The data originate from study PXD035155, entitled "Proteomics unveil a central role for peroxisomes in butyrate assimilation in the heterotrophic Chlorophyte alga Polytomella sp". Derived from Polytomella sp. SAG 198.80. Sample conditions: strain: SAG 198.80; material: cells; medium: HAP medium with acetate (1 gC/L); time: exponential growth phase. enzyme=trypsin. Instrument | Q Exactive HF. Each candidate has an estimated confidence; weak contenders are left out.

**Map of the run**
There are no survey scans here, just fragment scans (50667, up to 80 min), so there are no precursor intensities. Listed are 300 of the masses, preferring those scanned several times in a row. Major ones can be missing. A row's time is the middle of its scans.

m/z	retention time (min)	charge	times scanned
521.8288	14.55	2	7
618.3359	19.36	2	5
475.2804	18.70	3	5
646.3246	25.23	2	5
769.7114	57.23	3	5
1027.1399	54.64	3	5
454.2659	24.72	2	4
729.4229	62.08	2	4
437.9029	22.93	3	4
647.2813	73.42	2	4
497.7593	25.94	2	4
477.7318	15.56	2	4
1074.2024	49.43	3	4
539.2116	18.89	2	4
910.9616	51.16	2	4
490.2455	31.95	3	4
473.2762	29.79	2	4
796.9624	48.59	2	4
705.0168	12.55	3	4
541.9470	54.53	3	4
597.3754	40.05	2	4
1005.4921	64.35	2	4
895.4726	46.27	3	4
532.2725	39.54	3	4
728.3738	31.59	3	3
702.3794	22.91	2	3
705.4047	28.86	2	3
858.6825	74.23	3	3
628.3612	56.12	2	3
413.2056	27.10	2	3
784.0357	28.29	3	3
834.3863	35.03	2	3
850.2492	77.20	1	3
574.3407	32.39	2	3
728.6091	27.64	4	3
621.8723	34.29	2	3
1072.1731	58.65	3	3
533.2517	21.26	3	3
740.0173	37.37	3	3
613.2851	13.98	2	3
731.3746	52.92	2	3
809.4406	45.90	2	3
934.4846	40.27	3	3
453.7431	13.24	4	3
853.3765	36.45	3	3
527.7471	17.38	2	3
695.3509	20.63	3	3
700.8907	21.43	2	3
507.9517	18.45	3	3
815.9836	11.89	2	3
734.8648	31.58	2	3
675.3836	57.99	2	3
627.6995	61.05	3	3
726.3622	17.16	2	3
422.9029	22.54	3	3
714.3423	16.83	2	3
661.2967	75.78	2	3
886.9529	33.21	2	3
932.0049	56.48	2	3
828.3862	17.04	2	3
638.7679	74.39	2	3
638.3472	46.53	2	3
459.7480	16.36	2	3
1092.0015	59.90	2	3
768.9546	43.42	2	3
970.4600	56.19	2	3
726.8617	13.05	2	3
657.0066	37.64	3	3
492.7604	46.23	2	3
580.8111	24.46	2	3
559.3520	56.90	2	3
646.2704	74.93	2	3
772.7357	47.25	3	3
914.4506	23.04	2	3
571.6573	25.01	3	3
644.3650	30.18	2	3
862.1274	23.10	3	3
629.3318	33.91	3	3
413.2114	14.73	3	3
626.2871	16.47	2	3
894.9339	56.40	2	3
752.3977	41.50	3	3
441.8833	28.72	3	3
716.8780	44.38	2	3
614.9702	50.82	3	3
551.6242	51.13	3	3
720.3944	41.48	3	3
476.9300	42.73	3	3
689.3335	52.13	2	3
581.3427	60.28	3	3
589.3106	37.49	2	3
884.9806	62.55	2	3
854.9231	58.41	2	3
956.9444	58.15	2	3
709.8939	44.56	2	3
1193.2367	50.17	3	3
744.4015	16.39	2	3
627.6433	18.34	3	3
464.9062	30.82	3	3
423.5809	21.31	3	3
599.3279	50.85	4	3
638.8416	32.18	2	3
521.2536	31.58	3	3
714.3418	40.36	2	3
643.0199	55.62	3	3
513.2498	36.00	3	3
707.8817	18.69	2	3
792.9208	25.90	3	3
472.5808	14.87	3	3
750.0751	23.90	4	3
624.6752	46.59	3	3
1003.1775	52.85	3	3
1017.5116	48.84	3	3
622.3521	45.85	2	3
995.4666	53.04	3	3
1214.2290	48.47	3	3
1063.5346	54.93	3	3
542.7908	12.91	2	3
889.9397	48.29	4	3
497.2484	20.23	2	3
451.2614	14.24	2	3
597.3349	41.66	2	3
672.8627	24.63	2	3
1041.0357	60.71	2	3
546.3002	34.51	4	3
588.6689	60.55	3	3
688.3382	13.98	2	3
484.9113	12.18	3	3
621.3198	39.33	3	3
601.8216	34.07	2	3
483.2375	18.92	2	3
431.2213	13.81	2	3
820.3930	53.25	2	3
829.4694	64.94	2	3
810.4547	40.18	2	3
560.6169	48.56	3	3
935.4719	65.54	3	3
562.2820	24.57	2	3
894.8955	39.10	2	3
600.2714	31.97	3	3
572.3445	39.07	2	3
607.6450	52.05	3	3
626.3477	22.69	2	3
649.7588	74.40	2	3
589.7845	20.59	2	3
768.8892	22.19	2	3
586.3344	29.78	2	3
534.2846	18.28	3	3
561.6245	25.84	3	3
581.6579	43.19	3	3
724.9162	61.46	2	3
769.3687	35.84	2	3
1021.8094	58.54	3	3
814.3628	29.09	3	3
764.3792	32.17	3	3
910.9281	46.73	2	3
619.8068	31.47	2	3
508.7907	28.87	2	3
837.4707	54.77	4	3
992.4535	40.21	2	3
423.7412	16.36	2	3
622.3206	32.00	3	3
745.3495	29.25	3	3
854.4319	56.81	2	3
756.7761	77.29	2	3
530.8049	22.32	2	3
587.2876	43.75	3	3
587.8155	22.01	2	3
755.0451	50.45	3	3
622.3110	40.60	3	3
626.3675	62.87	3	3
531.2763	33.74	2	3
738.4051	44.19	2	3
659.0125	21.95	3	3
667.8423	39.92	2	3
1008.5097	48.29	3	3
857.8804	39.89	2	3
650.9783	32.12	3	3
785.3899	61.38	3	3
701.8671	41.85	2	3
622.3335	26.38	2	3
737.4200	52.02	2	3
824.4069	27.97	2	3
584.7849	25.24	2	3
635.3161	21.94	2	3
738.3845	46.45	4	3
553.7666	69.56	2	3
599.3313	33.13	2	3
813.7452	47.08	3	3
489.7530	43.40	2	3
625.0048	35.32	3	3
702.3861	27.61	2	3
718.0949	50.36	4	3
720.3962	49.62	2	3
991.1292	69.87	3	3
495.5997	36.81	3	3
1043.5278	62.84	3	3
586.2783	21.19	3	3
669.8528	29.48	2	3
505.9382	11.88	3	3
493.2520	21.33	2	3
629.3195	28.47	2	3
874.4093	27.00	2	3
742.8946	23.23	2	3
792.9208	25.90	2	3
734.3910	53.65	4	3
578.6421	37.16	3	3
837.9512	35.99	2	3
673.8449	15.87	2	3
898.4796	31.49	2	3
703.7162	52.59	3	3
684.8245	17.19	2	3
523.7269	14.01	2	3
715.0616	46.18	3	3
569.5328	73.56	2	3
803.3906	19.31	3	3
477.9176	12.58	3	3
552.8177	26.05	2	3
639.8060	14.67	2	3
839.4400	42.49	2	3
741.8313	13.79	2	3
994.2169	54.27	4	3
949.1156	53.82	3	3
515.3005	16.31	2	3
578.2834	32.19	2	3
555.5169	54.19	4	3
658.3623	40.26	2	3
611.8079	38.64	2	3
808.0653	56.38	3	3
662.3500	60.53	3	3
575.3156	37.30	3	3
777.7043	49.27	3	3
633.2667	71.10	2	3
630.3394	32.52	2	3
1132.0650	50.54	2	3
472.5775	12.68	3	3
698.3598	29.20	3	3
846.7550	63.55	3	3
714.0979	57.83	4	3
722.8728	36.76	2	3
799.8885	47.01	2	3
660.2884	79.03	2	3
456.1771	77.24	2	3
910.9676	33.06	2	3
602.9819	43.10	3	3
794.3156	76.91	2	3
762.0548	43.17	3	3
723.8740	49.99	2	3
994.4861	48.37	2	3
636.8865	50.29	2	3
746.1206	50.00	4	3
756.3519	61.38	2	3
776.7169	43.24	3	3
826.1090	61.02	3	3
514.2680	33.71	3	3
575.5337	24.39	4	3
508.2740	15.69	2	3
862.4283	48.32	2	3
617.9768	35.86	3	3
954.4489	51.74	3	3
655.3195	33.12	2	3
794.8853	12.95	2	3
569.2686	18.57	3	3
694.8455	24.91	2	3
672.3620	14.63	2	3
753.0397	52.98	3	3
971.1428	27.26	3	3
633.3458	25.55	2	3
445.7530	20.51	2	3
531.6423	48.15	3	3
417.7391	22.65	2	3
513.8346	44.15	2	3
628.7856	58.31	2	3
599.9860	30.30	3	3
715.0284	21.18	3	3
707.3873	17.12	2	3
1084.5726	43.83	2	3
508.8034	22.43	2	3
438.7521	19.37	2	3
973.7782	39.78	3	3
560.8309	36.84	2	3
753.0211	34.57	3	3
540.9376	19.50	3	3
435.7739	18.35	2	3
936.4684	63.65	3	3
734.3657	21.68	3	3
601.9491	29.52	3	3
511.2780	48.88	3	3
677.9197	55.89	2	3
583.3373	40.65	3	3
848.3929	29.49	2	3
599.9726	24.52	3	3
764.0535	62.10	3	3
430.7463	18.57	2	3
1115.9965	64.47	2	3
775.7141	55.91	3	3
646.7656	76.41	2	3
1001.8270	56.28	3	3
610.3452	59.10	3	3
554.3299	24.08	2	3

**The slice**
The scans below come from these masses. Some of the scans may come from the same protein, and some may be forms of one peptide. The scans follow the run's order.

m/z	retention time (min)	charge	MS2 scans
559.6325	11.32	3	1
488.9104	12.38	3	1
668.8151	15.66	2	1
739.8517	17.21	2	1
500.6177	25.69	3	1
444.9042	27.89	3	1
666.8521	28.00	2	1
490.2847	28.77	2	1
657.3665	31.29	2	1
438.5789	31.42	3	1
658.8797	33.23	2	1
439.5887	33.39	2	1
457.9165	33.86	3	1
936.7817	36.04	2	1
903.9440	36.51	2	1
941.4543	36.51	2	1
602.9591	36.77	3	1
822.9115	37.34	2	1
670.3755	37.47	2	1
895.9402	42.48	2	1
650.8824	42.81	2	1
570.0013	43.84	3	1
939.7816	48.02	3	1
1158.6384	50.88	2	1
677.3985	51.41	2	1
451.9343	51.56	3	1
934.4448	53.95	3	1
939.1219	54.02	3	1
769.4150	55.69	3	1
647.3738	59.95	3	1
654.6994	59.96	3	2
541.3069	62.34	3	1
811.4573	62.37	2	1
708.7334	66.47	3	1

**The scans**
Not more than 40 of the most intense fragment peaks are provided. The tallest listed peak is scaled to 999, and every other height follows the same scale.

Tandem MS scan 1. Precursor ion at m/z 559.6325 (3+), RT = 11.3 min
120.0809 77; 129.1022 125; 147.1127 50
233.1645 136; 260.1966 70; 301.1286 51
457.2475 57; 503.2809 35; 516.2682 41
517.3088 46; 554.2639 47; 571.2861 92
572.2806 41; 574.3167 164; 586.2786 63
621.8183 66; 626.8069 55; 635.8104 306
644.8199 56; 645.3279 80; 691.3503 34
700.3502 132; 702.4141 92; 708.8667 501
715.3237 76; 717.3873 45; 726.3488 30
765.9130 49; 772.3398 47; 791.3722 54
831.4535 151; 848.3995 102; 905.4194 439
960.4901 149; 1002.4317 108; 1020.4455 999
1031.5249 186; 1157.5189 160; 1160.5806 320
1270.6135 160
Peptide: FIKQEAEEKANEIK
Match probability: 0.99
Interpreted peaks:
147.1127	y1
260.1966	y2
503.2809	y4
574.3167	y5
702.4141	y6
831.4535	y7
960.4901	y8
1031.5249	y9
516.2682	y9++
1160.5806	y10
708.8667	y12++
517.3088	b4
717.3873	b6
644.8199	b11++
129.1022	y1-H2O
572.2806	y10-NH3++
1270.6135	y11-H2O
635.8104	y11-H2O++
700.3502	b12-H2O++
233.1645	a2
120.0809	F immonium

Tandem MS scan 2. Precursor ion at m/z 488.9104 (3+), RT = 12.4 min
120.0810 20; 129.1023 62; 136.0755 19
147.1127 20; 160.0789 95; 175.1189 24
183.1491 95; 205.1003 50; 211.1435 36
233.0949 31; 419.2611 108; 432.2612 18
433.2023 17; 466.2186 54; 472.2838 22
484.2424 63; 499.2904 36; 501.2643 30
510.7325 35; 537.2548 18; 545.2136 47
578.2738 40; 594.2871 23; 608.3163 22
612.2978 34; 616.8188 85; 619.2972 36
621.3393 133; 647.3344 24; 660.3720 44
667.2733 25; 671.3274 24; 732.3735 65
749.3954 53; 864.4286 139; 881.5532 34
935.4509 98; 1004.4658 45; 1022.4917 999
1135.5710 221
Peptide: MTPISADQMAGSKK
Match probability: 0.99
Interpreted peaks:
147.1127	y1
419.2611	y4
621.3393	y6
749.3954	y7
864.4286	y8
1022.4917	y10
1135.5710	y11
616.8188	y12++
233.0949	b2
129.1023	y1-H2O
472.2838	y5-H2O
732.3735	y7-NH3
205.1003	a2
183.1491	internal-PI-CO
211.1435	internal-PI
484.2424	internal-PISAD
612.2978	internal-PISADQ

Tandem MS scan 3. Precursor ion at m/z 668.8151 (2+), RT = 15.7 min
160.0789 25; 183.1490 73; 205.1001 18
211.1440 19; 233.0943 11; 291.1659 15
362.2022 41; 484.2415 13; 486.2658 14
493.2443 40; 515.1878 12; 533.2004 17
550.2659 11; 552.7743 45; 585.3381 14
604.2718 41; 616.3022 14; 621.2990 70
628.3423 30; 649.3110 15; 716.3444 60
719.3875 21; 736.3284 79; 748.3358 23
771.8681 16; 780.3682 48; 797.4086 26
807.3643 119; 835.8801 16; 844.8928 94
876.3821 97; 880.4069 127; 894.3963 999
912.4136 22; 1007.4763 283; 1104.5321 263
Against scan 2, the neutral mass is about 128.09 Da lighter. Shared peaks include that scan's b2. Shifted by that mass: that scan's y4 to 291.1659 (y3 here), y6 to 493.2443 (y5 here), y7 to 621.2990 (y6 here), y8 to 736.3284 (y7 here), y10 to 894.3963 (y9 here).
Peptide: MTPISADQMAGSK
Match probability: 0.99
Interpreted peaks:
291.1659	y3
362.2022	y4
493.2443	y5
621.2990	y6
736.3284	y7
807.3643	y8
894.3963	y9
1007.4763	y10
1104.5321	y11
552.7743	y11++
233.0943	b2
604.2718	y6-NH3
876.3821	y9-H2O
205.1001	a2
183.1490	internal-PI-CO
211.1440	internal-PI
484.2415	internal-PISAD

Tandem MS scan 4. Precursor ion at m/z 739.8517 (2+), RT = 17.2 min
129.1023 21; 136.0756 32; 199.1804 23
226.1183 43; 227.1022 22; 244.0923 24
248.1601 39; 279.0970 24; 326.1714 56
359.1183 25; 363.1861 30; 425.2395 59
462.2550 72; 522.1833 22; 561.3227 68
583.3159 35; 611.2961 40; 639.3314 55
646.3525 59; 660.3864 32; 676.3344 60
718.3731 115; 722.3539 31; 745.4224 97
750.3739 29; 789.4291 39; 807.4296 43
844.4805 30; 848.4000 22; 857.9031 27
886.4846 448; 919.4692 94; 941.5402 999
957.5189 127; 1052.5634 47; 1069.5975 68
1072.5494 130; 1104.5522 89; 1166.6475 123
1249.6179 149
Peptide: YDQDAPEVVVDTK
Match probability: 0.99
Interpreted peaks:
248.1601	y2
363.1861	y3
462.2550	y4
561.3227	y5
660.3864	y6
789.4291	y7
886.4846	y8
957.5189	y9
1072.5494	y10
279.0970	b2
522.1833	b4
129.1023	y1-H2O
326.1714	internal-PEV
359.1183	internal-DQD
425.2395	internal-PEVV
639.3314	internal-PEVVVD
136.0756	Y immonium

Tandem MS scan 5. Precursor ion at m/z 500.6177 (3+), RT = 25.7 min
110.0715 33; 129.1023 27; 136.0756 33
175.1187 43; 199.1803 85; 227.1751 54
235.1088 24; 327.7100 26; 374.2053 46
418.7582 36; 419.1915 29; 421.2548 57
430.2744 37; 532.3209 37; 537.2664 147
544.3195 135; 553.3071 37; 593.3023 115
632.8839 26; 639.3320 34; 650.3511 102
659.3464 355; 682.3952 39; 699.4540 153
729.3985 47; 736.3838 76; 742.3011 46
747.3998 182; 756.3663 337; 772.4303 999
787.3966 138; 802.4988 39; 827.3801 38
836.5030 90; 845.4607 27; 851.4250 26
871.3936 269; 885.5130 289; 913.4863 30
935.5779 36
Peptide: KHFLGVAPLTW(+31.99)AK
Match probability: 0.40
Interpreted peaks:
537.2664	y4
650.3511	y5
747.3998	y6
374.2053	y6++
544.3195	y10++
682.3952	b6
129.1023	y1-H2O
419.1915	y3-NH3
729.3985	y6-H2O
110.0715	H immonium

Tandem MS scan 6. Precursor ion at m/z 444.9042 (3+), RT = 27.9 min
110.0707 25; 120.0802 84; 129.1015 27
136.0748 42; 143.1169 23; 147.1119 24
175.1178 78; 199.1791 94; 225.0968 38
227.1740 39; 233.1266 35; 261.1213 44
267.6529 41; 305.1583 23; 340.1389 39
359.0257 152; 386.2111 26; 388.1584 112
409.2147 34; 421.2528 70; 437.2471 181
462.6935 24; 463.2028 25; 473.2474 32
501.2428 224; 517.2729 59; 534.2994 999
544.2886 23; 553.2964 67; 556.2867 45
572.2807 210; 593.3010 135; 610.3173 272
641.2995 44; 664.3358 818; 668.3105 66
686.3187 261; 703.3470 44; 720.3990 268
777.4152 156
Peptide: HSYLANLPYVR
Match probability: 0.99
Interpreted peaks:
175.1178	y1
437.2471	y3
534.2994	y4
267.6529	y4++
225.0968	b2
388.1584	b3
501.2428	b4
572.2807	b5
686.3187	b6
517.2729	y4-NH3
668.3105	b6-H2O
473.2474	a4
233.1266	internal-PY-CO
261.1213	internal-PY
110.0707	H immonium
136.0748	Y immonium

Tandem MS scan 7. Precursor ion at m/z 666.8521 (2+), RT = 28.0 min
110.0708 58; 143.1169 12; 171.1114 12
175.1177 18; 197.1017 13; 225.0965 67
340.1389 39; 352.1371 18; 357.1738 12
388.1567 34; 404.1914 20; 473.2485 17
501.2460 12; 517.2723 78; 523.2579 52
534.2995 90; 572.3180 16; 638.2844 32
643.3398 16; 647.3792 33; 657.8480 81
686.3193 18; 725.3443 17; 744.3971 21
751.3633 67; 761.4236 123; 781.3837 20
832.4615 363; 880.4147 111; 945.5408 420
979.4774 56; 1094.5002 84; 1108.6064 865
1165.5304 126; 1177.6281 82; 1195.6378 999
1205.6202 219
Same neutral mass as scan 6, at another charge and at about the same time. Recurring here: that scan's b2, b3, b4, b6, y1 and y4.
Peptide: HSYLANLPYVR
Match probability: 0.99
Interpreted peaks:
175.1177	y1
534.2995	y4
647.3792	y5
761.4236	y6
832.4615	y7
945.5408	y8
1108.6064	y9
1195.6378	y10
225.0965	b2
388.1567	b3
501.2460	b4
686.3193	b6
517.2723	y4-NH3
744.3971	y6-NH3
1177.6281	y10-H2O
197.1017	a2
473.2485	a4
657.8480	precursor-H2O++
110.0708	H immonium

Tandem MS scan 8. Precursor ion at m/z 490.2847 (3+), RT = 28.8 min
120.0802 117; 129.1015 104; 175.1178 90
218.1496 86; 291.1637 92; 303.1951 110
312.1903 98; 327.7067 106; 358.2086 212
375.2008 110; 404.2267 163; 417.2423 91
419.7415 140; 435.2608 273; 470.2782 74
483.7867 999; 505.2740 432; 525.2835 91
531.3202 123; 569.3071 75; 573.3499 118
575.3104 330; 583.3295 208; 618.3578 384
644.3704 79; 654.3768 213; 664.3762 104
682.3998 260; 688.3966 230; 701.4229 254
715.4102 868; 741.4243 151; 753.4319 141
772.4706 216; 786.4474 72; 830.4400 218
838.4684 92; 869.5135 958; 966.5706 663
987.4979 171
Peptide: KHFLGVAPLTWAK with an M+1 precursor
Match probability: 0.99
Interpreted peaks:
218.1496	y2
404.2267	y3
505.2740	y4
618.3578	y5
715.4102	y6
358.2086	y6++
786.4474	y7
583.3295	b5
682.3998	b6
753.4319	b7
129.1015	y1-H2O
312.1903	internal-PLT
569.3071	internal-PLTWA
120.0802	F immonium

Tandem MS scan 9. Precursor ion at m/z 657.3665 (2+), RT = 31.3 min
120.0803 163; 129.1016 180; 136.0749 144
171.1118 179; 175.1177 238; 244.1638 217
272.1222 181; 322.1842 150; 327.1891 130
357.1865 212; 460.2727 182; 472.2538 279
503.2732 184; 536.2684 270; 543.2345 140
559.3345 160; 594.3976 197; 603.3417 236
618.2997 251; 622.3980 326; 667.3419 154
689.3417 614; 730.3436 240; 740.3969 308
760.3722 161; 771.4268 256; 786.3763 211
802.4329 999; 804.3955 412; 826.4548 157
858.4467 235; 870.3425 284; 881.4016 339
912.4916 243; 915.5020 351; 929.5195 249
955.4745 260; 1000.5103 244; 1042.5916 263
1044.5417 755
Peptide: EAAIQEVIIEAK
Match probability: 0.90
Interpreted peaks:
460.2727	y4
929.5195	y8
272.1222	b3
129.1016	y1-H2O
912.4916	y8-NH3

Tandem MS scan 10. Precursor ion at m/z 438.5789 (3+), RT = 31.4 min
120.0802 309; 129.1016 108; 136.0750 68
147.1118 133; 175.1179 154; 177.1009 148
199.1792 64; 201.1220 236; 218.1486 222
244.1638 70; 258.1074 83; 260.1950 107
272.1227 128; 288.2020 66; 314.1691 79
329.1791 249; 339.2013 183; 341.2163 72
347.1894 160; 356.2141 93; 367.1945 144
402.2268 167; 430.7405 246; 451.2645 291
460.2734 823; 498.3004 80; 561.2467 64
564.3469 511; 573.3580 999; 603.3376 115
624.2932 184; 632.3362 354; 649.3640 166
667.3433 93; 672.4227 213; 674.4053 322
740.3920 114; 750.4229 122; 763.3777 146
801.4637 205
Peptide: EAAIQEVIIEAK
Match probability: 0.99
Interpreted peaks:
147.1118	y1
218.1486	y2
347.1894	y3
460.2734	y4
573.3580	y5
672.4227	y6
801.4637	y7
272.1227	b3
129.1016	y1-H2O
201.1220	y2-NH3
329.1791	y3-H2O
367.1945	b4-H2O
624.2932	b6-H2O
258.1074	internal-QE
314.1691	internal-IEA
356.2141	internal-IIE

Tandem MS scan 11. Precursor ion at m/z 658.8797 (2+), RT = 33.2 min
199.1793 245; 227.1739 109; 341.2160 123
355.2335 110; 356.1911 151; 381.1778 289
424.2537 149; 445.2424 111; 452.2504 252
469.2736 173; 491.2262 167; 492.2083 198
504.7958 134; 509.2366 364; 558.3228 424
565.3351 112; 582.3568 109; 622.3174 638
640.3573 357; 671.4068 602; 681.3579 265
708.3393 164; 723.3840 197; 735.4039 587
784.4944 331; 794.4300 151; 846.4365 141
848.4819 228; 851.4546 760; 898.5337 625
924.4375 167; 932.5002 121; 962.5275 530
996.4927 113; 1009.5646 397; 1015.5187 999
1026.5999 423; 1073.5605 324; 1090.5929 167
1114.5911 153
Peptide: LLQNLLIQSM(+15.99)K
Match probability: 0.99
Interpreted peaks:
381.1778	y3
509.2366	y4
622.3174	y5
735.4039	y6
848.4819	y7
962.5275	y8
1090.5929	y9
227.1739	b2
355.2335	b3
469.2736	b4
582.3568	b5
491.2262	y4-H2O
492.2083	y4-NH3
558.3228	y5-CH4SO
671.4068	y6-CH4SO
898.5337	y8-CH4SO
1073.5605	y9-NH3
452.2504	b4-NH3
565.3351	b5-NH3
199.1793	a2
341.2160	internal-NLL
356.1911	internal-LQN

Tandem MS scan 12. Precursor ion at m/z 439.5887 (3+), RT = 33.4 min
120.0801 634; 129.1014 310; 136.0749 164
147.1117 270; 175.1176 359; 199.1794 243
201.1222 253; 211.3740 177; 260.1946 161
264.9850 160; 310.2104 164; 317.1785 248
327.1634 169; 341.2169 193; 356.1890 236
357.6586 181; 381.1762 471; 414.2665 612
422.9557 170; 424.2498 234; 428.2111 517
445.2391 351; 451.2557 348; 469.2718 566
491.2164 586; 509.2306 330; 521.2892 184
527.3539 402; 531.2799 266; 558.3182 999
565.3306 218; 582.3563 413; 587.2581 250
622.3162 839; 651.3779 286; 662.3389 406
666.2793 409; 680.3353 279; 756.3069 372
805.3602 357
The same neutral mass as scan 11, in a different charge state and at about the same time. Shared peaks include scan 11's b4, b5, y3, y4 and y5.
Peptide: LLQNLLIQSM(+15.99)K
Match probability: 0.99
Interpreted peaks:
147.1117	y1
381.1762	y3
509.2306	y4
622.3162	y5
469.2718	b4
582.3563	b5
129.1014	y1-H2O
317.1785	y3-CH4SO
445.2391	y4-CH4SO
558.3182	y5-CH4SO
565.3306	b5-NH3
199.1794	a2
341.2169	internal-NLL
356.1890	internal-LQN

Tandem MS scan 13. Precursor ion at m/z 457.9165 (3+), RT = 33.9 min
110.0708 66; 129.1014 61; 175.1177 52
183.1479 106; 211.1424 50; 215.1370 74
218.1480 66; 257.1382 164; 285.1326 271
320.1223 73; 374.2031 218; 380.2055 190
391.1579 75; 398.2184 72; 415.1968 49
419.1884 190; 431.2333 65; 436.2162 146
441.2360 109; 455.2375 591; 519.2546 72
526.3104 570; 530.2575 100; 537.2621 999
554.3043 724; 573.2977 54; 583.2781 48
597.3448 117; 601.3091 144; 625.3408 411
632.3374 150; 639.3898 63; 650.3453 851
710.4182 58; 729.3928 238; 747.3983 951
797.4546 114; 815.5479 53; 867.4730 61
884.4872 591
Peptide: HFLGVAPLTW(+31.99)AK
Match probability: 0.90
Interpreted peaks:
218.1480	y2
436.2162	y3
537.2621	y4
650.3453	y5
747.3983	y6
374.2031	y6++
285.1326	b2
398.2184	b3
455.2375	b4
554.3043	b5
625.3408	b6
129.1014	y1-H2O
419.1884	y3-NH3
519.2546	y4-H2O
632.3374	y5-H2O
729.3928	y6-H2O
380.2055	b3-H2O
257.1382	a2
526.3104	a5
597.3448	a6
183.1479	internal-PL-CO
211.1424	internal-PL
215.1370	internal-LT
320.1223	internal-TW(+31.99)
391.1579	internal-TW(+31.99)A
530.2575	internal-PLTW(+31.99)
110.0708	H immonium

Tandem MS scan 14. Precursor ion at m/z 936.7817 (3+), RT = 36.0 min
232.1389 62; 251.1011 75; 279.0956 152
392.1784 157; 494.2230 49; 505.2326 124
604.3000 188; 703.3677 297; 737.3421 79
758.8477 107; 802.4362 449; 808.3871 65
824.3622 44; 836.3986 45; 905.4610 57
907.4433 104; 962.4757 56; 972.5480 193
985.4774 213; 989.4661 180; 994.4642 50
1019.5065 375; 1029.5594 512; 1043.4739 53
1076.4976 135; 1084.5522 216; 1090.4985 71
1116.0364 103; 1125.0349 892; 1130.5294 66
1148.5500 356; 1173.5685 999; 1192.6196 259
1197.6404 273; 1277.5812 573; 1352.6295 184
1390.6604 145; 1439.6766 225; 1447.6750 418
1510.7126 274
Peptide: DYLAPPPSDKDVASC(+57.02)YGGIVVVSADGR
Match probability: 0.99
Interpreted peaks:
232.1389	y2
505.2326	y5
604.3000	y6
703.3677	y7
802.4362	y8
972.5480	y10
1029.5594	y11
1192.6196	y12
1439.6766	y14
1510.7126	y15
1125.0349	y22++
1173.5685	y23++
279.0956	b2
392.1784	b3
1116.0364	y22-H2O++
1352.6295	b13-NH3
251.1011	a2
494.2230	internal-PPPSD

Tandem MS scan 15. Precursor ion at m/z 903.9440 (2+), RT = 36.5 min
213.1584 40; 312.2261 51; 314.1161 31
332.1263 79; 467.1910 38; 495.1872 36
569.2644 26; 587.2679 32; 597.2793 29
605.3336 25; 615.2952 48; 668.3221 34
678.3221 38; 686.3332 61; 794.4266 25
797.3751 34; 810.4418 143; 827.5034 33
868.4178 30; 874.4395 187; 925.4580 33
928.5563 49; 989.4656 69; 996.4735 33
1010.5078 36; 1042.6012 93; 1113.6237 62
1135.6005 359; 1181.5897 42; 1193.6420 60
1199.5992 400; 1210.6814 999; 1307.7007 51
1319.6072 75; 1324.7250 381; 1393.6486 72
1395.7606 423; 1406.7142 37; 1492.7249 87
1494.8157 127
Peptide: EMAYIPLDPVM(+15.99)QAQGK
Match probability: 0.90
Interpreted peaks:
678.3221	y6
874.4395	y8
989.4656	y9
1199.5992	y11
332.1263	b3
495.1872	b4
810.4418	y8-CH4SO
1135.6005	y11-CH4SO
1181.5897	y11-H2O
314.1161	b3-H2O
467.1910	a4

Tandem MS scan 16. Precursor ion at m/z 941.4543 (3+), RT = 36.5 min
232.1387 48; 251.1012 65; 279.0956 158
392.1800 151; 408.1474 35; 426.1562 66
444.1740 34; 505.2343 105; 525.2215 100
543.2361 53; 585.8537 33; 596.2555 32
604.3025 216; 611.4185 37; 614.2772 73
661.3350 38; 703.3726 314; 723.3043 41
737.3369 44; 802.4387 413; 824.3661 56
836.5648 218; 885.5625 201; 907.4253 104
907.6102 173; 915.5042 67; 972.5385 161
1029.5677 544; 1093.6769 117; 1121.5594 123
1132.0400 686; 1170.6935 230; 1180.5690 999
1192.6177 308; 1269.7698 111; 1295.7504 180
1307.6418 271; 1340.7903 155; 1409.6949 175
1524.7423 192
Compared with scan 14, this peptide measures about 14.02 Da heavier. Shared peaks include that scan's y2, y5, y6, y7, y8, y10, y11 and y12. Shifted by that mass, divided by the ion's charge: that scan's y15 to 1524.7423, y22++ to 1132.0400, y23++ to 1180.5690.
Peptide: DYLAPPPSDKDVASC(+71.04)YGGIVVVSADGR
Match probability: 0.70
Interpreted peaks:
232.1387	y2
505.2343	y5
604.3025	y6
703.3726	y7
802.4387	y8
972.5385	y10
1029.5677	y11
1192.6177	y12
1524.7423	y15
1132.0400	y22++
1180.5690	y23++
279.0956	b2
392.1800	b3
251.1012	a2
543.2361	internal-PSDKD

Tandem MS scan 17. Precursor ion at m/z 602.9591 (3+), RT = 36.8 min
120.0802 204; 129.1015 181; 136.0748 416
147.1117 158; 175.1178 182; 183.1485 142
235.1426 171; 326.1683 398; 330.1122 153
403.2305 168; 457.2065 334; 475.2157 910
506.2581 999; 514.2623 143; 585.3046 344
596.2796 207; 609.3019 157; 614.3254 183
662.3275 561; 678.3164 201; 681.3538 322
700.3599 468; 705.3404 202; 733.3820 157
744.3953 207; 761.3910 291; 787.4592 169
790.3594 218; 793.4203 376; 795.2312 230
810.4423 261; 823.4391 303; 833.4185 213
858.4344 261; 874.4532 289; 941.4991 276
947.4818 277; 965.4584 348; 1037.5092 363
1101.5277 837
Peptide: EM(+15.99)AYIPLDPVMQAQGK
Match probability: 0.90
Interpreted peaks:
147.1117	y1
403.2305	y4
662.3275	y6
761.3910	y7
858.4344	y8
129.1015	y1-H2O
514.2623	y5-NH3
330.1122	b3-H2O
136.0748	Y immonium

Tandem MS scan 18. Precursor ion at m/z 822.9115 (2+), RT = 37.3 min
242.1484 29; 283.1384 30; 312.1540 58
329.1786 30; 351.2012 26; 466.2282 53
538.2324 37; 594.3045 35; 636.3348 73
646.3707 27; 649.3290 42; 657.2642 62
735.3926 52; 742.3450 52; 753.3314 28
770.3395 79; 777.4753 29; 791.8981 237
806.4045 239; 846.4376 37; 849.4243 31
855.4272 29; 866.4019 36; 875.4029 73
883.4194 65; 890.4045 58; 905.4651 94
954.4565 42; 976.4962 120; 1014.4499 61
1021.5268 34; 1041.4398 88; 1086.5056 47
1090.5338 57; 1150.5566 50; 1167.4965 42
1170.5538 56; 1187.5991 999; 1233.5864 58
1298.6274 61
Peptide: ESLQPNAVC(+57.02)DLLASK
Match probability: 0.90
Interpreted peaks:
646.3707	y6
806.4045	y7
905.4651	y8
976.4962	y9
1090.5338	y10
1187.5991	y11
594.3045	y11++
1170.5538	y11-NH3
1298.6274	y12-NH3
649.3290	y12-H2O++
312.1540	b3-H2O
242.1484	internal-LQ
283.1384	internal-PNA
329.1786	internal-SLQ
657.2642	internal-PNAVC(+57.02)D

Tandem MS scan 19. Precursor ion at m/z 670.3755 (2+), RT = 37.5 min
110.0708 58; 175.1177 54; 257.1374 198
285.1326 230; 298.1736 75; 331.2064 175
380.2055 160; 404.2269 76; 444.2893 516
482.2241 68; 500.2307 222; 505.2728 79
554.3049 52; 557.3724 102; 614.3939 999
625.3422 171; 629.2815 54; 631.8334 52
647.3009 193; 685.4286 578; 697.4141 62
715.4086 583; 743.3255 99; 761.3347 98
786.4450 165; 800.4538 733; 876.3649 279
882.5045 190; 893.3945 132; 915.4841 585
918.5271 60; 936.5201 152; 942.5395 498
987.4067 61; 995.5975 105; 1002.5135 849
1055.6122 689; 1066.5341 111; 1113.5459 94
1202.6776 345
Compared with scan 13, this peptide measures about 31.99 Da lighter. Recurring here: that scan's b2, b5 and b6. Moved by the same mass: that scan's y3 to 404.2269, y4 to 505.2728, y6 to 715.4086.
Peptide: HFLGVAPLTWAK
Match probability: 0.99
Interpreted peaks:
404.2269	y3
505.2728	y4
715.4086	y6
786.4450	y7
942.5395	y9
1055.6122	y10
1202.6776	y11
285.1326	b2
554.3049	b5
625.3422	b6
936.5201	b9
380.2055	b3-H2O
257.1374	a2
110.0708	H immonium

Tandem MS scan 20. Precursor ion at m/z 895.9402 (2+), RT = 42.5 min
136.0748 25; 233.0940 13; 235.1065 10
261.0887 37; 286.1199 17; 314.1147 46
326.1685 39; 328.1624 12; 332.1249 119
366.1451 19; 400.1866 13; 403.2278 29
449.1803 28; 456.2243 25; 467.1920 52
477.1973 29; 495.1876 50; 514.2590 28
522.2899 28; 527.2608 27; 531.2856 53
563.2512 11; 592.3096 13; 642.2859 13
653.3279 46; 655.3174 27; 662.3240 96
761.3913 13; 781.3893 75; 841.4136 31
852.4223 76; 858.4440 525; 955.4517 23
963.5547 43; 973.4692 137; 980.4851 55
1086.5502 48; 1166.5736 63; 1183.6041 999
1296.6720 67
Compared with scan 17, the neutral mass is about 15.99 Da lighter. The peaks in common include that scan's y4, y6, y7 and y8.
Peptide: EMAYIPLDPVMQAQGK
Match probability: 0.99
Interpreted peaks:
403.2278	y4
531.2856	y5
662.3240	y6
761.3913	y7
858.4440	y8
973.4692	y9
1086.5502	y10
1183.6041	y11
592.3096	y11++
261.0887	b2
332.1249	b3
495.1876	b4
514.2590	y5-NH3
841.4136	y8-NH3
955.4517	y9-H2O
1166.5736	y11-NH3
314.1147	b3-H2O
233.0940	a2
467.1920	a4
235.1065	internal-AY
326.1685	internal-PLD
366.1451	internal-MAY
456.2243	internal-PVMQ
522.2899	internal-PLDPV
527.2608	internal-PVMQA
653.3279	internal-PLDPVM
655.3174	internal-PVMQAQ
136.0748	Y immonium

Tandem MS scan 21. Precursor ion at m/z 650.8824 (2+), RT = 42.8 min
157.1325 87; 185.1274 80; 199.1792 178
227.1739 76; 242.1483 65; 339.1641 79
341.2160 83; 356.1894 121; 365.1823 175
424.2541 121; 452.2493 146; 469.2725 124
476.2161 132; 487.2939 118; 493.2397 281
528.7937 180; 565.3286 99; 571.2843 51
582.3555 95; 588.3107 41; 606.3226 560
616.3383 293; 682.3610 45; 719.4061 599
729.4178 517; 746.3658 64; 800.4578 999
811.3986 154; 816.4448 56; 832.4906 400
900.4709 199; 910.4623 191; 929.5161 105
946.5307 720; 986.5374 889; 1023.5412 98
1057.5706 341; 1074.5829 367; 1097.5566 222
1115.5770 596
Against scan 12, this peptide measures about 15.99 Da lighter. Recurring here: scan 12's b4 and b5. Shifted by that mass: that scan's y3 to 365.1823, y4 to 493.2397, y5 to 606.3226.
Peptide: LLQNLLIQSMK
Match probability: 0.99
Interpreted peaks:
365.1823	y3
493.2397	y4
606.3226	y5
719.4061	y6
832.4906	y7
946.5307	y8
1074.5829	y9
227.1739	b2
469.2725	b4
582.3555	b5
476.2161	y4-NH3
588.3107	y5-H2O
1057.5706	y9-NH3
528.7937	y9-H2O++
452.2493	b4-NH3
565.3286	b5-NH3
199.1792	a2
242.1483	internal-LQ
341.2160	internal-NLL
356.1894	internal-LQN
Probable second peptide in the scan: AIEWAIENVVR (2+, m/z 650.35): b2 185.1274, y4 487.2939, b5 571.2843, y5 616.3383, y6 729.4178, y7 800.4578, y8 986.5374, y9 1115.5770

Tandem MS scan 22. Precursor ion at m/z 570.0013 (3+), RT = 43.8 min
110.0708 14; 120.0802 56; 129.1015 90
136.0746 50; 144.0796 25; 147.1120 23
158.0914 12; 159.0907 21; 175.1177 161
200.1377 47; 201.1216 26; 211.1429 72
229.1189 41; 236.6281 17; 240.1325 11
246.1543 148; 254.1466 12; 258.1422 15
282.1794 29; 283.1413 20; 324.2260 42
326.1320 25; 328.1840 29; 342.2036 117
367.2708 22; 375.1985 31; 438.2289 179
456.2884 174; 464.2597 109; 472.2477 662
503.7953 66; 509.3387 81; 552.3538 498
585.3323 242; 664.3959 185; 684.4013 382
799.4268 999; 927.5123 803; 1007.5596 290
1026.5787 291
Peptide: QVDLILVKDVIPEAR
Match probability: 0.99
Interpreted peaks:
175.1177	y1
246.1543	y2
375.1985	y3
472.2477	y4
236.6281	y4++
585.3323	y5
684.4013	y6
799.4268	y7
927.5123	y8
464.2597	y8++
1026.5787	y9
158.0914	y1-NH3
326.1320	b3-NH3
438.2289	b4-H2O
664.3959	b6-H2O
1007.5596	b9-NH3
503.7953	b9-H2O++
200.1377	a2
201.1216	internal-DL-CO
211.1429	internal-IP
229.1189	internal-DL
328.1840	internal-VDL

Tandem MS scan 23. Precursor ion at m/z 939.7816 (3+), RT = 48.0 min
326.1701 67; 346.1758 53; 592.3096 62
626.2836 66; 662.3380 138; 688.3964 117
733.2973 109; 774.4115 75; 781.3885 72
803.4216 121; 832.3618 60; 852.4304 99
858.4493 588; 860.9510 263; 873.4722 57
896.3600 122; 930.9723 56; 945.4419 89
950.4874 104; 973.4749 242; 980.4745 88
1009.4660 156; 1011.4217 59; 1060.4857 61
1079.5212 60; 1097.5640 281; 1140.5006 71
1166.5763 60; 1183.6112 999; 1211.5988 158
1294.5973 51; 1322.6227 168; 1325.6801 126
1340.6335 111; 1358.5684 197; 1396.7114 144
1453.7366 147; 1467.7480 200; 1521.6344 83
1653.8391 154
Relative to scan 20, the neutral mass is about 1026.46 Da heavier. Recurring here: scan 20's y8, y9, y11 and y11++. Shifted by that mass: scan 20's b3 to 1358.5684 (b11 here), b4 to 1521.6344 (b12 here).
Peptide: YSLFDPC(+57.02)KEM(+15.99)AYIPLDPVMQAQGK
Match probability: 0.90
Interpreted peaks:
858.4493	y8
973.4749	y9
1183.6112	y11
592.3096	y11++
626.2836	b5
1140.5006	b9
1358.5684	b11
1521.6344	b12
1166.5763	y11-NH3
346.1758	b3-H2O
326.1701	internal-PLD
733.2973	internal-PC(+57.02)KEM(+15.99)A

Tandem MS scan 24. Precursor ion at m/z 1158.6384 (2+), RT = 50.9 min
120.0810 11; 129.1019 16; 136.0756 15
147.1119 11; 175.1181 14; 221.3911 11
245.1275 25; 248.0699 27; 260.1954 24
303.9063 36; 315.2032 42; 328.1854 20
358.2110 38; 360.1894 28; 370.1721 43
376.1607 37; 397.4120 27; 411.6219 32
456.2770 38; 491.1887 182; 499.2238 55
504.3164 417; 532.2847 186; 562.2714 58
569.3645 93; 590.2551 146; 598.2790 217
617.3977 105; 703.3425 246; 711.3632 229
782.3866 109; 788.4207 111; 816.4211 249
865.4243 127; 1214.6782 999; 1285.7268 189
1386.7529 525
Peptide: SC(+57.02)KDVLIITAPGSGAEVIPFLK with an M+1 precursor
Match probability: 0.99
Interpreted peaks:
147.1119	y1
260.1954	y2
504.3164	y4
617.3977	y5
1214.6782	y12
1285.7268	y13
1386.7529	y14
248.0699	b2
376.1607	b3
491.1887	b4
590.2551	b5
703.3425	b6
816.4211	b7
129.1019	y1-H2O
245.1275	internal-PF
328.1854	internal-DVL
358.2110	internal-IPF
370.1721	internal-PGSGA
456.2770	internal-KDVL
120.0810	F immonium

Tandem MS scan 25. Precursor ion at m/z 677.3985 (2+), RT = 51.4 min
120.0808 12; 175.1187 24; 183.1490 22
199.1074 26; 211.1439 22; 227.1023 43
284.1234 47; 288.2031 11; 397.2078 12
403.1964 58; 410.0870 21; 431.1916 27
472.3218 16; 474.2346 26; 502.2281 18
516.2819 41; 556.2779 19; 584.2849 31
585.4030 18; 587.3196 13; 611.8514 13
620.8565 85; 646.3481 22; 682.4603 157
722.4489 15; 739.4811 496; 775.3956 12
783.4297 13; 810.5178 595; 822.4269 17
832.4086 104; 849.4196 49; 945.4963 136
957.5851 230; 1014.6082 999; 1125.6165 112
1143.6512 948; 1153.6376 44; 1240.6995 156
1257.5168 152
Peptide: LPEGFAGPIALLR
Match probability: 0.99
Interpreted peaks:
175.1187	y1
288.2031	y2
472.3218	y4
585.4030	y5
682.4603	y6
739.4811	y7
810.5178	y8
957.5851	y9
1014.6082	y10
1143.6512	y11
1240.6995	y12
620.8565	y12++
211.1439	b2
397.2078	b4
722.4489	y7-NH3
611.8514	y12-H2O++
183.1490	a2
199.1074	internal-PE-CO
227.1023	internal-PE
284.1234	internal-PEG
431.1916	internal-PEGF
502.2281	internal-PEGFA
120.0808	F immonium

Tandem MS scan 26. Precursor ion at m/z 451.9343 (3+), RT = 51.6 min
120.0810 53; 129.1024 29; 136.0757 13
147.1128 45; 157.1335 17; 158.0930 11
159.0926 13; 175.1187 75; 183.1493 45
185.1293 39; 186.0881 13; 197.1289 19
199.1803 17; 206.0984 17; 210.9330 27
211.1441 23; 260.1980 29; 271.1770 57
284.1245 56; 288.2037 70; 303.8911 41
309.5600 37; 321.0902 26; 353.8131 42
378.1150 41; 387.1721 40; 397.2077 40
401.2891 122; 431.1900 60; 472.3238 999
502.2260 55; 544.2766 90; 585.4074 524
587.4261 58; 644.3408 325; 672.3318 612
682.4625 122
The same neutral mass as scan 25, in a different charge state and at about the same time. The peaks in common include that scan's b2, b4, y1, y2, y4, y5 and y6.
Peptide: LPEGFAGPIALLR
Match probability: 0.99
Interpreted peaks:
175.1187	y1
288.2037	y2
401.2891	y3
472.3238	y4
585.4074	y5
682.4625	y6
211.1441	b2
397.2077	b4
544.2766	b5
672.3318	b7
158.0930	y1-NH3
271.1770	y2-NH3
183.1493	a2
644.3408	a7
157.1335	internal-IA-CO
185.1293	internal-IA
284.1245	internal-PEG
431.1900	internal-PEGF
502.2260	internal-PEGFA
120.0810	F immonium

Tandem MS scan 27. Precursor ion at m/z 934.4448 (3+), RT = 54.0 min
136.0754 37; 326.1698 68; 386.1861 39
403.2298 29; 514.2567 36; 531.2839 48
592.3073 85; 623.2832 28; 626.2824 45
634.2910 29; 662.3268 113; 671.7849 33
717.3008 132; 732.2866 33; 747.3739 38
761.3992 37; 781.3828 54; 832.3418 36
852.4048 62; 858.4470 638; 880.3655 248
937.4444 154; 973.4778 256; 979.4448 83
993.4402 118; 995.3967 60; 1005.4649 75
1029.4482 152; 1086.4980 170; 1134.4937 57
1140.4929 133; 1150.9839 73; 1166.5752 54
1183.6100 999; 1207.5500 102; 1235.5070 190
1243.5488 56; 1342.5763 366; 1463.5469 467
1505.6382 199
Compared with scan 23, the neutral mass is about 16.01 Da lighter. Shared peaks include scan 23's b5, b9, y8, y9, y11 and y11++. Shifted by that mass: scan 23's b11 to 1342.5763, b12 to 1505.6382.
Peptide: YSLFDPC(+57.02)KEMAYIPLDPVMQAQGK
Match probability: 0.90
Interpreted peaks:
403.2298	y4
531.2839	y5
662.3268	y6
761.3992	y7
858.4470	y8
973.4778	y9
1183.6100	y11
592.3073	y11++
626.2824	b5
1140.4929	b9
1342.5763	b11
671.7849	b11++
1505.6382	b12
514.2567	y5-NH3
1166.5752	y11-NH3
993.4402	b8-H2O
326.1698	internal-PLD
386.1861	internal-PC(+57.02)K
717.3008	internal-PC(+57.02)KEMA
136.0754	Y immonium

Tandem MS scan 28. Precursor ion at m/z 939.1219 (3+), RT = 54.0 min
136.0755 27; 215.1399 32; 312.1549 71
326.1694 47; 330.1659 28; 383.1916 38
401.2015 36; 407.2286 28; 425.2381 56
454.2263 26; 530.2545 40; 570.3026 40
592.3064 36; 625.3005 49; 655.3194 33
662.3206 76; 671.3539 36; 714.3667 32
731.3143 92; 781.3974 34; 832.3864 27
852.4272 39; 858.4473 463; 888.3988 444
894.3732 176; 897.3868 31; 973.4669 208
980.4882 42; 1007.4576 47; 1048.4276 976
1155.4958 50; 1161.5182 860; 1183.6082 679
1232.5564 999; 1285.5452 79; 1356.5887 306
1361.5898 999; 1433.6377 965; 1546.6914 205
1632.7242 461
Peptide: no peptide assigned

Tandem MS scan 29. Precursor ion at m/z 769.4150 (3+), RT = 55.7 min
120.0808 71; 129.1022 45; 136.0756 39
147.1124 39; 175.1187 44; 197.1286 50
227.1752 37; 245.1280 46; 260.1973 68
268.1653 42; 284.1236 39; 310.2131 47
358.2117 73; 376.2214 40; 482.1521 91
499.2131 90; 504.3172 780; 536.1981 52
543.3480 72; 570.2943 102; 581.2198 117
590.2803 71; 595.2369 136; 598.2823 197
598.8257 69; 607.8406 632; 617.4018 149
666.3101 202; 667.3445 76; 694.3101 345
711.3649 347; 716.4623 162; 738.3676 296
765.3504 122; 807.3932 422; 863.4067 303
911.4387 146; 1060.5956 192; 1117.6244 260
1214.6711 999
Peptide: SC(+47.98)KDVLIITAPGSGAEVIPFLK
Match probability: 0.80
Interpreted peaks:
147.1124	y1
260.1973	y2
504.3172	y4
617.4018	y5
716.4623	y6
1060.5956	y10
1117.6244	y11
1214.6711	y12
607.8406	y12++
482.1521	b4
581.2198	b5
694.3101	b6
807.3932	b7
667.3445	b13++
129.1022	y1-H2O
598.8257	y12-H2O++
666.3101	a6
227.1752	internal-LI
245.1280	internal-PF
310.2131	internal-VIP
358.2117	internal-IPF
499.2131	internal-PGSGAE
120.0808	F immonium

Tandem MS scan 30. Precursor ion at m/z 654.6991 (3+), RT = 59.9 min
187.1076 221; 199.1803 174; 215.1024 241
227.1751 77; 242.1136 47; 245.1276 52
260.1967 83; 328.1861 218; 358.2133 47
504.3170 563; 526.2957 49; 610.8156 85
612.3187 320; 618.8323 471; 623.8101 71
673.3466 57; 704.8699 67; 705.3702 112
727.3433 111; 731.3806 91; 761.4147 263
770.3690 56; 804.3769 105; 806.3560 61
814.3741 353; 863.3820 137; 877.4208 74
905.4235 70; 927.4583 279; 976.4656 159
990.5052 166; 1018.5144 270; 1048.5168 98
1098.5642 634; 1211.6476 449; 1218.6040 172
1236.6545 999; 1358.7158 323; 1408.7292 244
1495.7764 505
Peptide: DVLIITAPGSGAEVIPFLK + a sodium ion in place of a proton (+21.982 Da) (site open)
Match probability: 0.40
Interpreted peaks:
260.1967	y2
504.3170	y4
1236.6545	y12
618.8323	y12++
1408.7292	y14
704.8699	y14++
761.4147	y15++
215.1024	b2
328.1861	b3
187.1076	a2
242.1136	internal-PGS
358.2133	internal-IPF
705.3702	y14++ iso1

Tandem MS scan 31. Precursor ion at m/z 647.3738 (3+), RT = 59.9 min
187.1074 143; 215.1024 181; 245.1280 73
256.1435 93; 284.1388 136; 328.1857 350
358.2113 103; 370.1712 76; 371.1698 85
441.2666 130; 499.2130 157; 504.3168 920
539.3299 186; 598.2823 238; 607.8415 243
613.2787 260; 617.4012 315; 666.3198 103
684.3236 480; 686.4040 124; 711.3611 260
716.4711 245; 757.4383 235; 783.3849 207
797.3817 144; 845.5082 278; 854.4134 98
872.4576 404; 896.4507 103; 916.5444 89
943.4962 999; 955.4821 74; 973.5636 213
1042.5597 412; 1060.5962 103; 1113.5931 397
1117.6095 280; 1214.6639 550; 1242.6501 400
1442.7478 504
Peptide: DVLIITAPGSGAEVIPFLK
Match probability: 0.99
Interpreted peaks:
504.3168	y4
617.4012	y5
716.4711	y6
845.5082	y7
916.5444	y8
973.5636	y9
1060.5962	y10
1117.6095	y11
1214.6639	y12
607.8415	y12++
215.1024	b2
328.1857	b3
441.2666	b4
187.1074	a2
358.2113	internal-IPF
370.1712	internal-PGSGA
499.2130	internal-PGSGAE
Probable second peptide in the scan: VNPWSIEAVADAFHAAIK (3+, m/z 647.01): y5 539.3299, y8 872.4576, y9 943.4962, y10 1042.5597, y11 1113.5931, y14 1442.7478

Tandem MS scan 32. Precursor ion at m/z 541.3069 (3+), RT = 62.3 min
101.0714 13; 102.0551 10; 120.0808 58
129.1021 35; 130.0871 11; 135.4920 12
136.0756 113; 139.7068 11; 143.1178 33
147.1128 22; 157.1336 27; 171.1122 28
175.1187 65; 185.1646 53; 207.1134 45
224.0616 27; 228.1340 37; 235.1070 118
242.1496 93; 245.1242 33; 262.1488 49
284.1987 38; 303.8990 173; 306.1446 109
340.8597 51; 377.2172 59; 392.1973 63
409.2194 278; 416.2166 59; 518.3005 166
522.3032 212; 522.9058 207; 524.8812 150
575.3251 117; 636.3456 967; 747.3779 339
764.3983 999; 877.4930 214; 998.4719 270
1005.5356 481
Peptide: YAAVLVGALQNIFSR
Match probability: 0.99
Interpreted peaks:
175.1187	y1
262.1488	y2
409.2194	y3
522.3032	y4
636.3456	y5
764.3983	y6
877.4930	y7
1005.5356	y9
235.1070	b2
306.1446	b3
518.3005	b5
245.1242	y2-NH3
392.1973	y3-NH3
747.3779	y6-NH3
207.1134	a2
143.1178	internal-AV-CO
171.1122	internal-AV
228.1340	internal-NI
242.1496	internal-LQ
284.1987	internal-AVL
101.0714	Q immonium
120.0808	F immonium
136.0756	Y immonium

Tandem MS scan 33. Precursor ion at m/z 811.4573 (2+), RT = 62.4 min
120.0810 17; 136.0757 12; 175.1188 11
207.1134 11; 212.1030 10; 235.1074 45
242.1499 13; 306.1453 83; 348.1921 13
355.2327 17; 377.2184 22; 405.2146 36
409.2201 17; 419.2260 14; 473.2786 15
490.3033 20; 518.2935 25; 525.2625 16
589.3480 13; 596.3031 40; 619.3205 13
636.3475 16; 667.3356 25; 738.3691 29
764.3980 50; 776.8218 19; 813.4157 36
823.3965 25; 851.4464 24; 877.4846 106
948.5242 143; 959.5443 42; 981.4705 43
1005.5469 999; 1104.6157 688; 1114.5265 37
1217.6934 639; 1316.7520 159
The same neutral mass as scan 32, at another charge and at about the same time. The peaks in common include that scan's b3, b5, y1, y3, y5, y6, y7 and y9.
Peptide: YAAVLVGALQNIFSR
Match probability: 0.99
Interpreted peaks:
175.1188	y1
409.2201	y3
636.3475	y5
764.3980	y6
877.4846	y7
948.5242	y8
1005.5469	y9
1104.6157	y10
1217.6934	y11
1316.7520	y12
235.1074	b2
306.1453	b3
405.2146	b4
518.2935	b5
619.3205	y5-NH3
207.1134	a2
377.2184	a4
490.3033	a5
242.1499	internal-LQ
348.1921	internal-IFS
355.2327	internal-AAVL
120.0810	F immonium
136.0757	Y immonium

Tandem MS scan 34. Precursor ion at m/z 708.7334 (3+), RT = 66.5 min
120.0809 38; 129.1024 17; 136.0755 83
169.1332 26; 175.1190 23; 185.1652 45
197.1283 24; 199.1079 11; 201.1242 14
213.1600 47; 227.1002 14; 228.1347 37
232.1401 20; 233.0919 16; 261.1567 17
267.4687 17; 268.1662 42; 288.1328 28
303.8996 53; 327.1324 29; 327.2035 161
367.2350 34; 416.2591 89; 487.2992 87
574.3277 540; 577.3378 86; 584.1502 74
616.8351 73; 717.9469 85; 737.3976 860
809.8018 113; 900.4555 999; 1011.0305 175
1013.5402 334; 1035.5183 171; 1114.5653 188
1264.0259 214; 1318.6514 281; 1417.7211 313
Peptide: VLNLPVAVGFTLYYSALAGR
Match probability: 0.99
Interpreted peaks:
175.1190	y1
232.1401	y2
416.2591	y4
487.2992	y5
574.3277	y6
737.3976	y7
900.4555	y8
1013.5402	y9
213.1600	b2
327.2035	b3
185.1652	a2
169.1332	internal-PV-CO
197.1283	internal-PV
228.1347	internal-LN
268.1662	internal-PVA
327.1324	internal-YY
367.2350	internal-PVAV
120.0809	F immonium
136.0755	Y immonium

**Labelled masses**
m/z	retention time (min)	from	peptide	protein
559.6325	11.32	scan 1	FIKQEAEEKANEIK	Uncharacterized protein (A0A7S0YAU0)
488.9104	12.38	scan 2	MTPISADQMAGSKK	ADP,ATP carrier protein (A0A7S0UWW6)
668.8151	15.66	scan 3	MTPISADQMAGSK	ADP,ATP carrier protein (A0A7S0UWW6)
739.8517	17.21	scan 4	YDQDAPEVVVDTK	Uncharacterized protein (A0A7S0YAU0)
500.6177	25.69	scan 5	KHFLGVAPLTW(+31.99)AK (only a guess)	ADP,ATP carrier protein (A0A7S0UWW6), if the peptide is right
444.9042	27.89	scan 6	HSYLANLPYVR	Uncharacterized protein (A0A7S0YAU0)
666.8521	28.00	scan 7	HSYLANLPYVR	Uncharacterized protein (A0A7S0YAU0)
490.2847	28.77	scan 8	KHFLGVAPLTWAK with an M+1 precursor	ADP,ATP carrier protein (A0A7S0UWW6)
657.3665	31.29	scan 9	EAAIQEVIIEAK	Uncharacterized protein (A0A7S0YAU0)
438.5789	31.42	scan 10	EAAIQEVIIEAK	Uncharacterized protein (A0A7S0YAU0)
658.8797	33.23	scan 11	LLQNLLIQSM(+15.99)K	Uncharacterized protein (A0A7S0YAU0)
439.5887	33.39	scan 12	LLQNLLIQSM(+15.99)K	Uncharacterized protein (A0A7S0YAU0)
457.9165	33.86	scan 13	HFLGVAPLTW(+31.99)AK	ADP,ATP carrier protein (A0A7S0UWW6)
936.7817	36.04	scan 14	DYLAPPPSDKDVASC(+57.02)YGGIVVVSADGR	Uncharacterized protein (A0A7S0YAU0)
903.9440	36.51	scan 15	EMAYIPLDPVM(+15.99)QAQGK	ADP,ATP carrier protein (A0A7S0UWW6)
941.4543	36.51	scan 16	DYLAPPPSDKDVASC(+71.04)YGGIVVVSADGR (uncertain)	Uncharacterized protein (A0A7S0YAU0), if the peptide is right
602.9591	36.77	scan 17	EM(+15.99)AYIPLDPVMQAQGK	ADP,ATP carrier protein (A0A7S0UWW6)
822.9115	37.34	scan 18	ESLQPNAVC(+57.02)DLLASK	ADP,ATP carrier protein (A0A7S0UWW6)
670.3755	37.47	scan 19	HFLGVAPLTWAK	ADP,ATP carrier protein (A0A7S0UWW6)
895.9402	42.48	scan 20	EMAYIPLDPVMQAQGK	ADP,ATP carrier protein (A0A7S0UWW6)
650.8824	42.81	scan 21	LLQNLLIQSMK	Uncharacterized protein (A0A7S0YAU0)
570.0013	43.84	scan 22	QVDLILVKDVIPEAR	Uncharacterized protein (A0A7S0YAU0)
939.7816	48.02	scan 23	YSLFDPC(+57.02)KEM(+15.99)AYIPLDPVMQAQGK	ADP,ATP carrier protein (A0A7S0UWW6)
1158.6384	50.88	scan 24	SC(+57.02)KDVLIITAPGSGAEVIPFLK with an M+1 precursor	ADP,ATP carrier protein (A0A7S0UWW6)
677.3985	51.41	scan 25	LPEGFAGPIALLR	ADP,ATP carrier protein (A0A7S0UWW6)
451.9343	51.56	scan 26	LPEGFAGPIALLR	ADP,ATP carrier protein (A0A7S0UWW6)
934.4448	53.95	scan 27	YSLFDPC(+57.02)KEMAYIPLDPVMQAQGK	ADP,ATP carrier protein (A0A7S0UWW6)
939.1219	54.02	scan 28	unknown	-
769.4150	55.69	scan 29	SC(+47.98)KDVLIITAPGSGAEVIPFLK (uncertain)	ADP,ATP carrier protein (A0A7S0UWW6), if the peptide is right
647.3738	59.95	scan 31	DVLIITAPGSGAEVIPFLK	ADP,ATP carrier protein (A0A7S0UWW6)
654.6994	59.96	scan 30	DVLIITAPGSGAEVIPFLK plus a sodium ion in place of a proton (+21.982 Da), site not determined (only a guess)	ADP,ATP carrier protein (A0A7S0UWW6), if the peptide is right
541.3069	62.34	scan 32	YAAVLVGALQNIFSR	ADP,ATP carrier protein (A0A7S0UWW6)
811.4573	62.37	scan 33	YAAVLVGALQNIFSR	ADP,ATP carrier protein (A0A7S0UWW6)
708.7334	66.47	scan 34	VLNLPVAVGFTLYYSALAGR	ADP,ATP carrier protein (A0A7S0UWW6)

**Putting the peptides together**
- Scans 1, 4, 6, 7, 9, 10, 11, 12, 14, 21 and 22: 7 peptides of Uncharacterized protein (PPAR00522_LOCUS2687, A0A7S0YAU0, Polytomella parva). These scans cover residues 16-29, 86-97, 113-123, 136-150, 157-196 and 209-219 of its 226 residues. Scan 16 may belong here too.
- Scans 2, 3, 8, 13, 15, 17, 18, 19, 20, 23, 24, 25, 26, 27, 31, 32, 33 and 34: 12 peptides of ADP,ATP carrier protein (PPAR00522_LOCUS7774, A0A7S0UWW6, Polytomella parva). These scans cover residues 83-95, 115-156, 186-213, 321-334, 464-478 and 482-505 of its 593 residues. Scans 5, 29 and 30 may belong here too.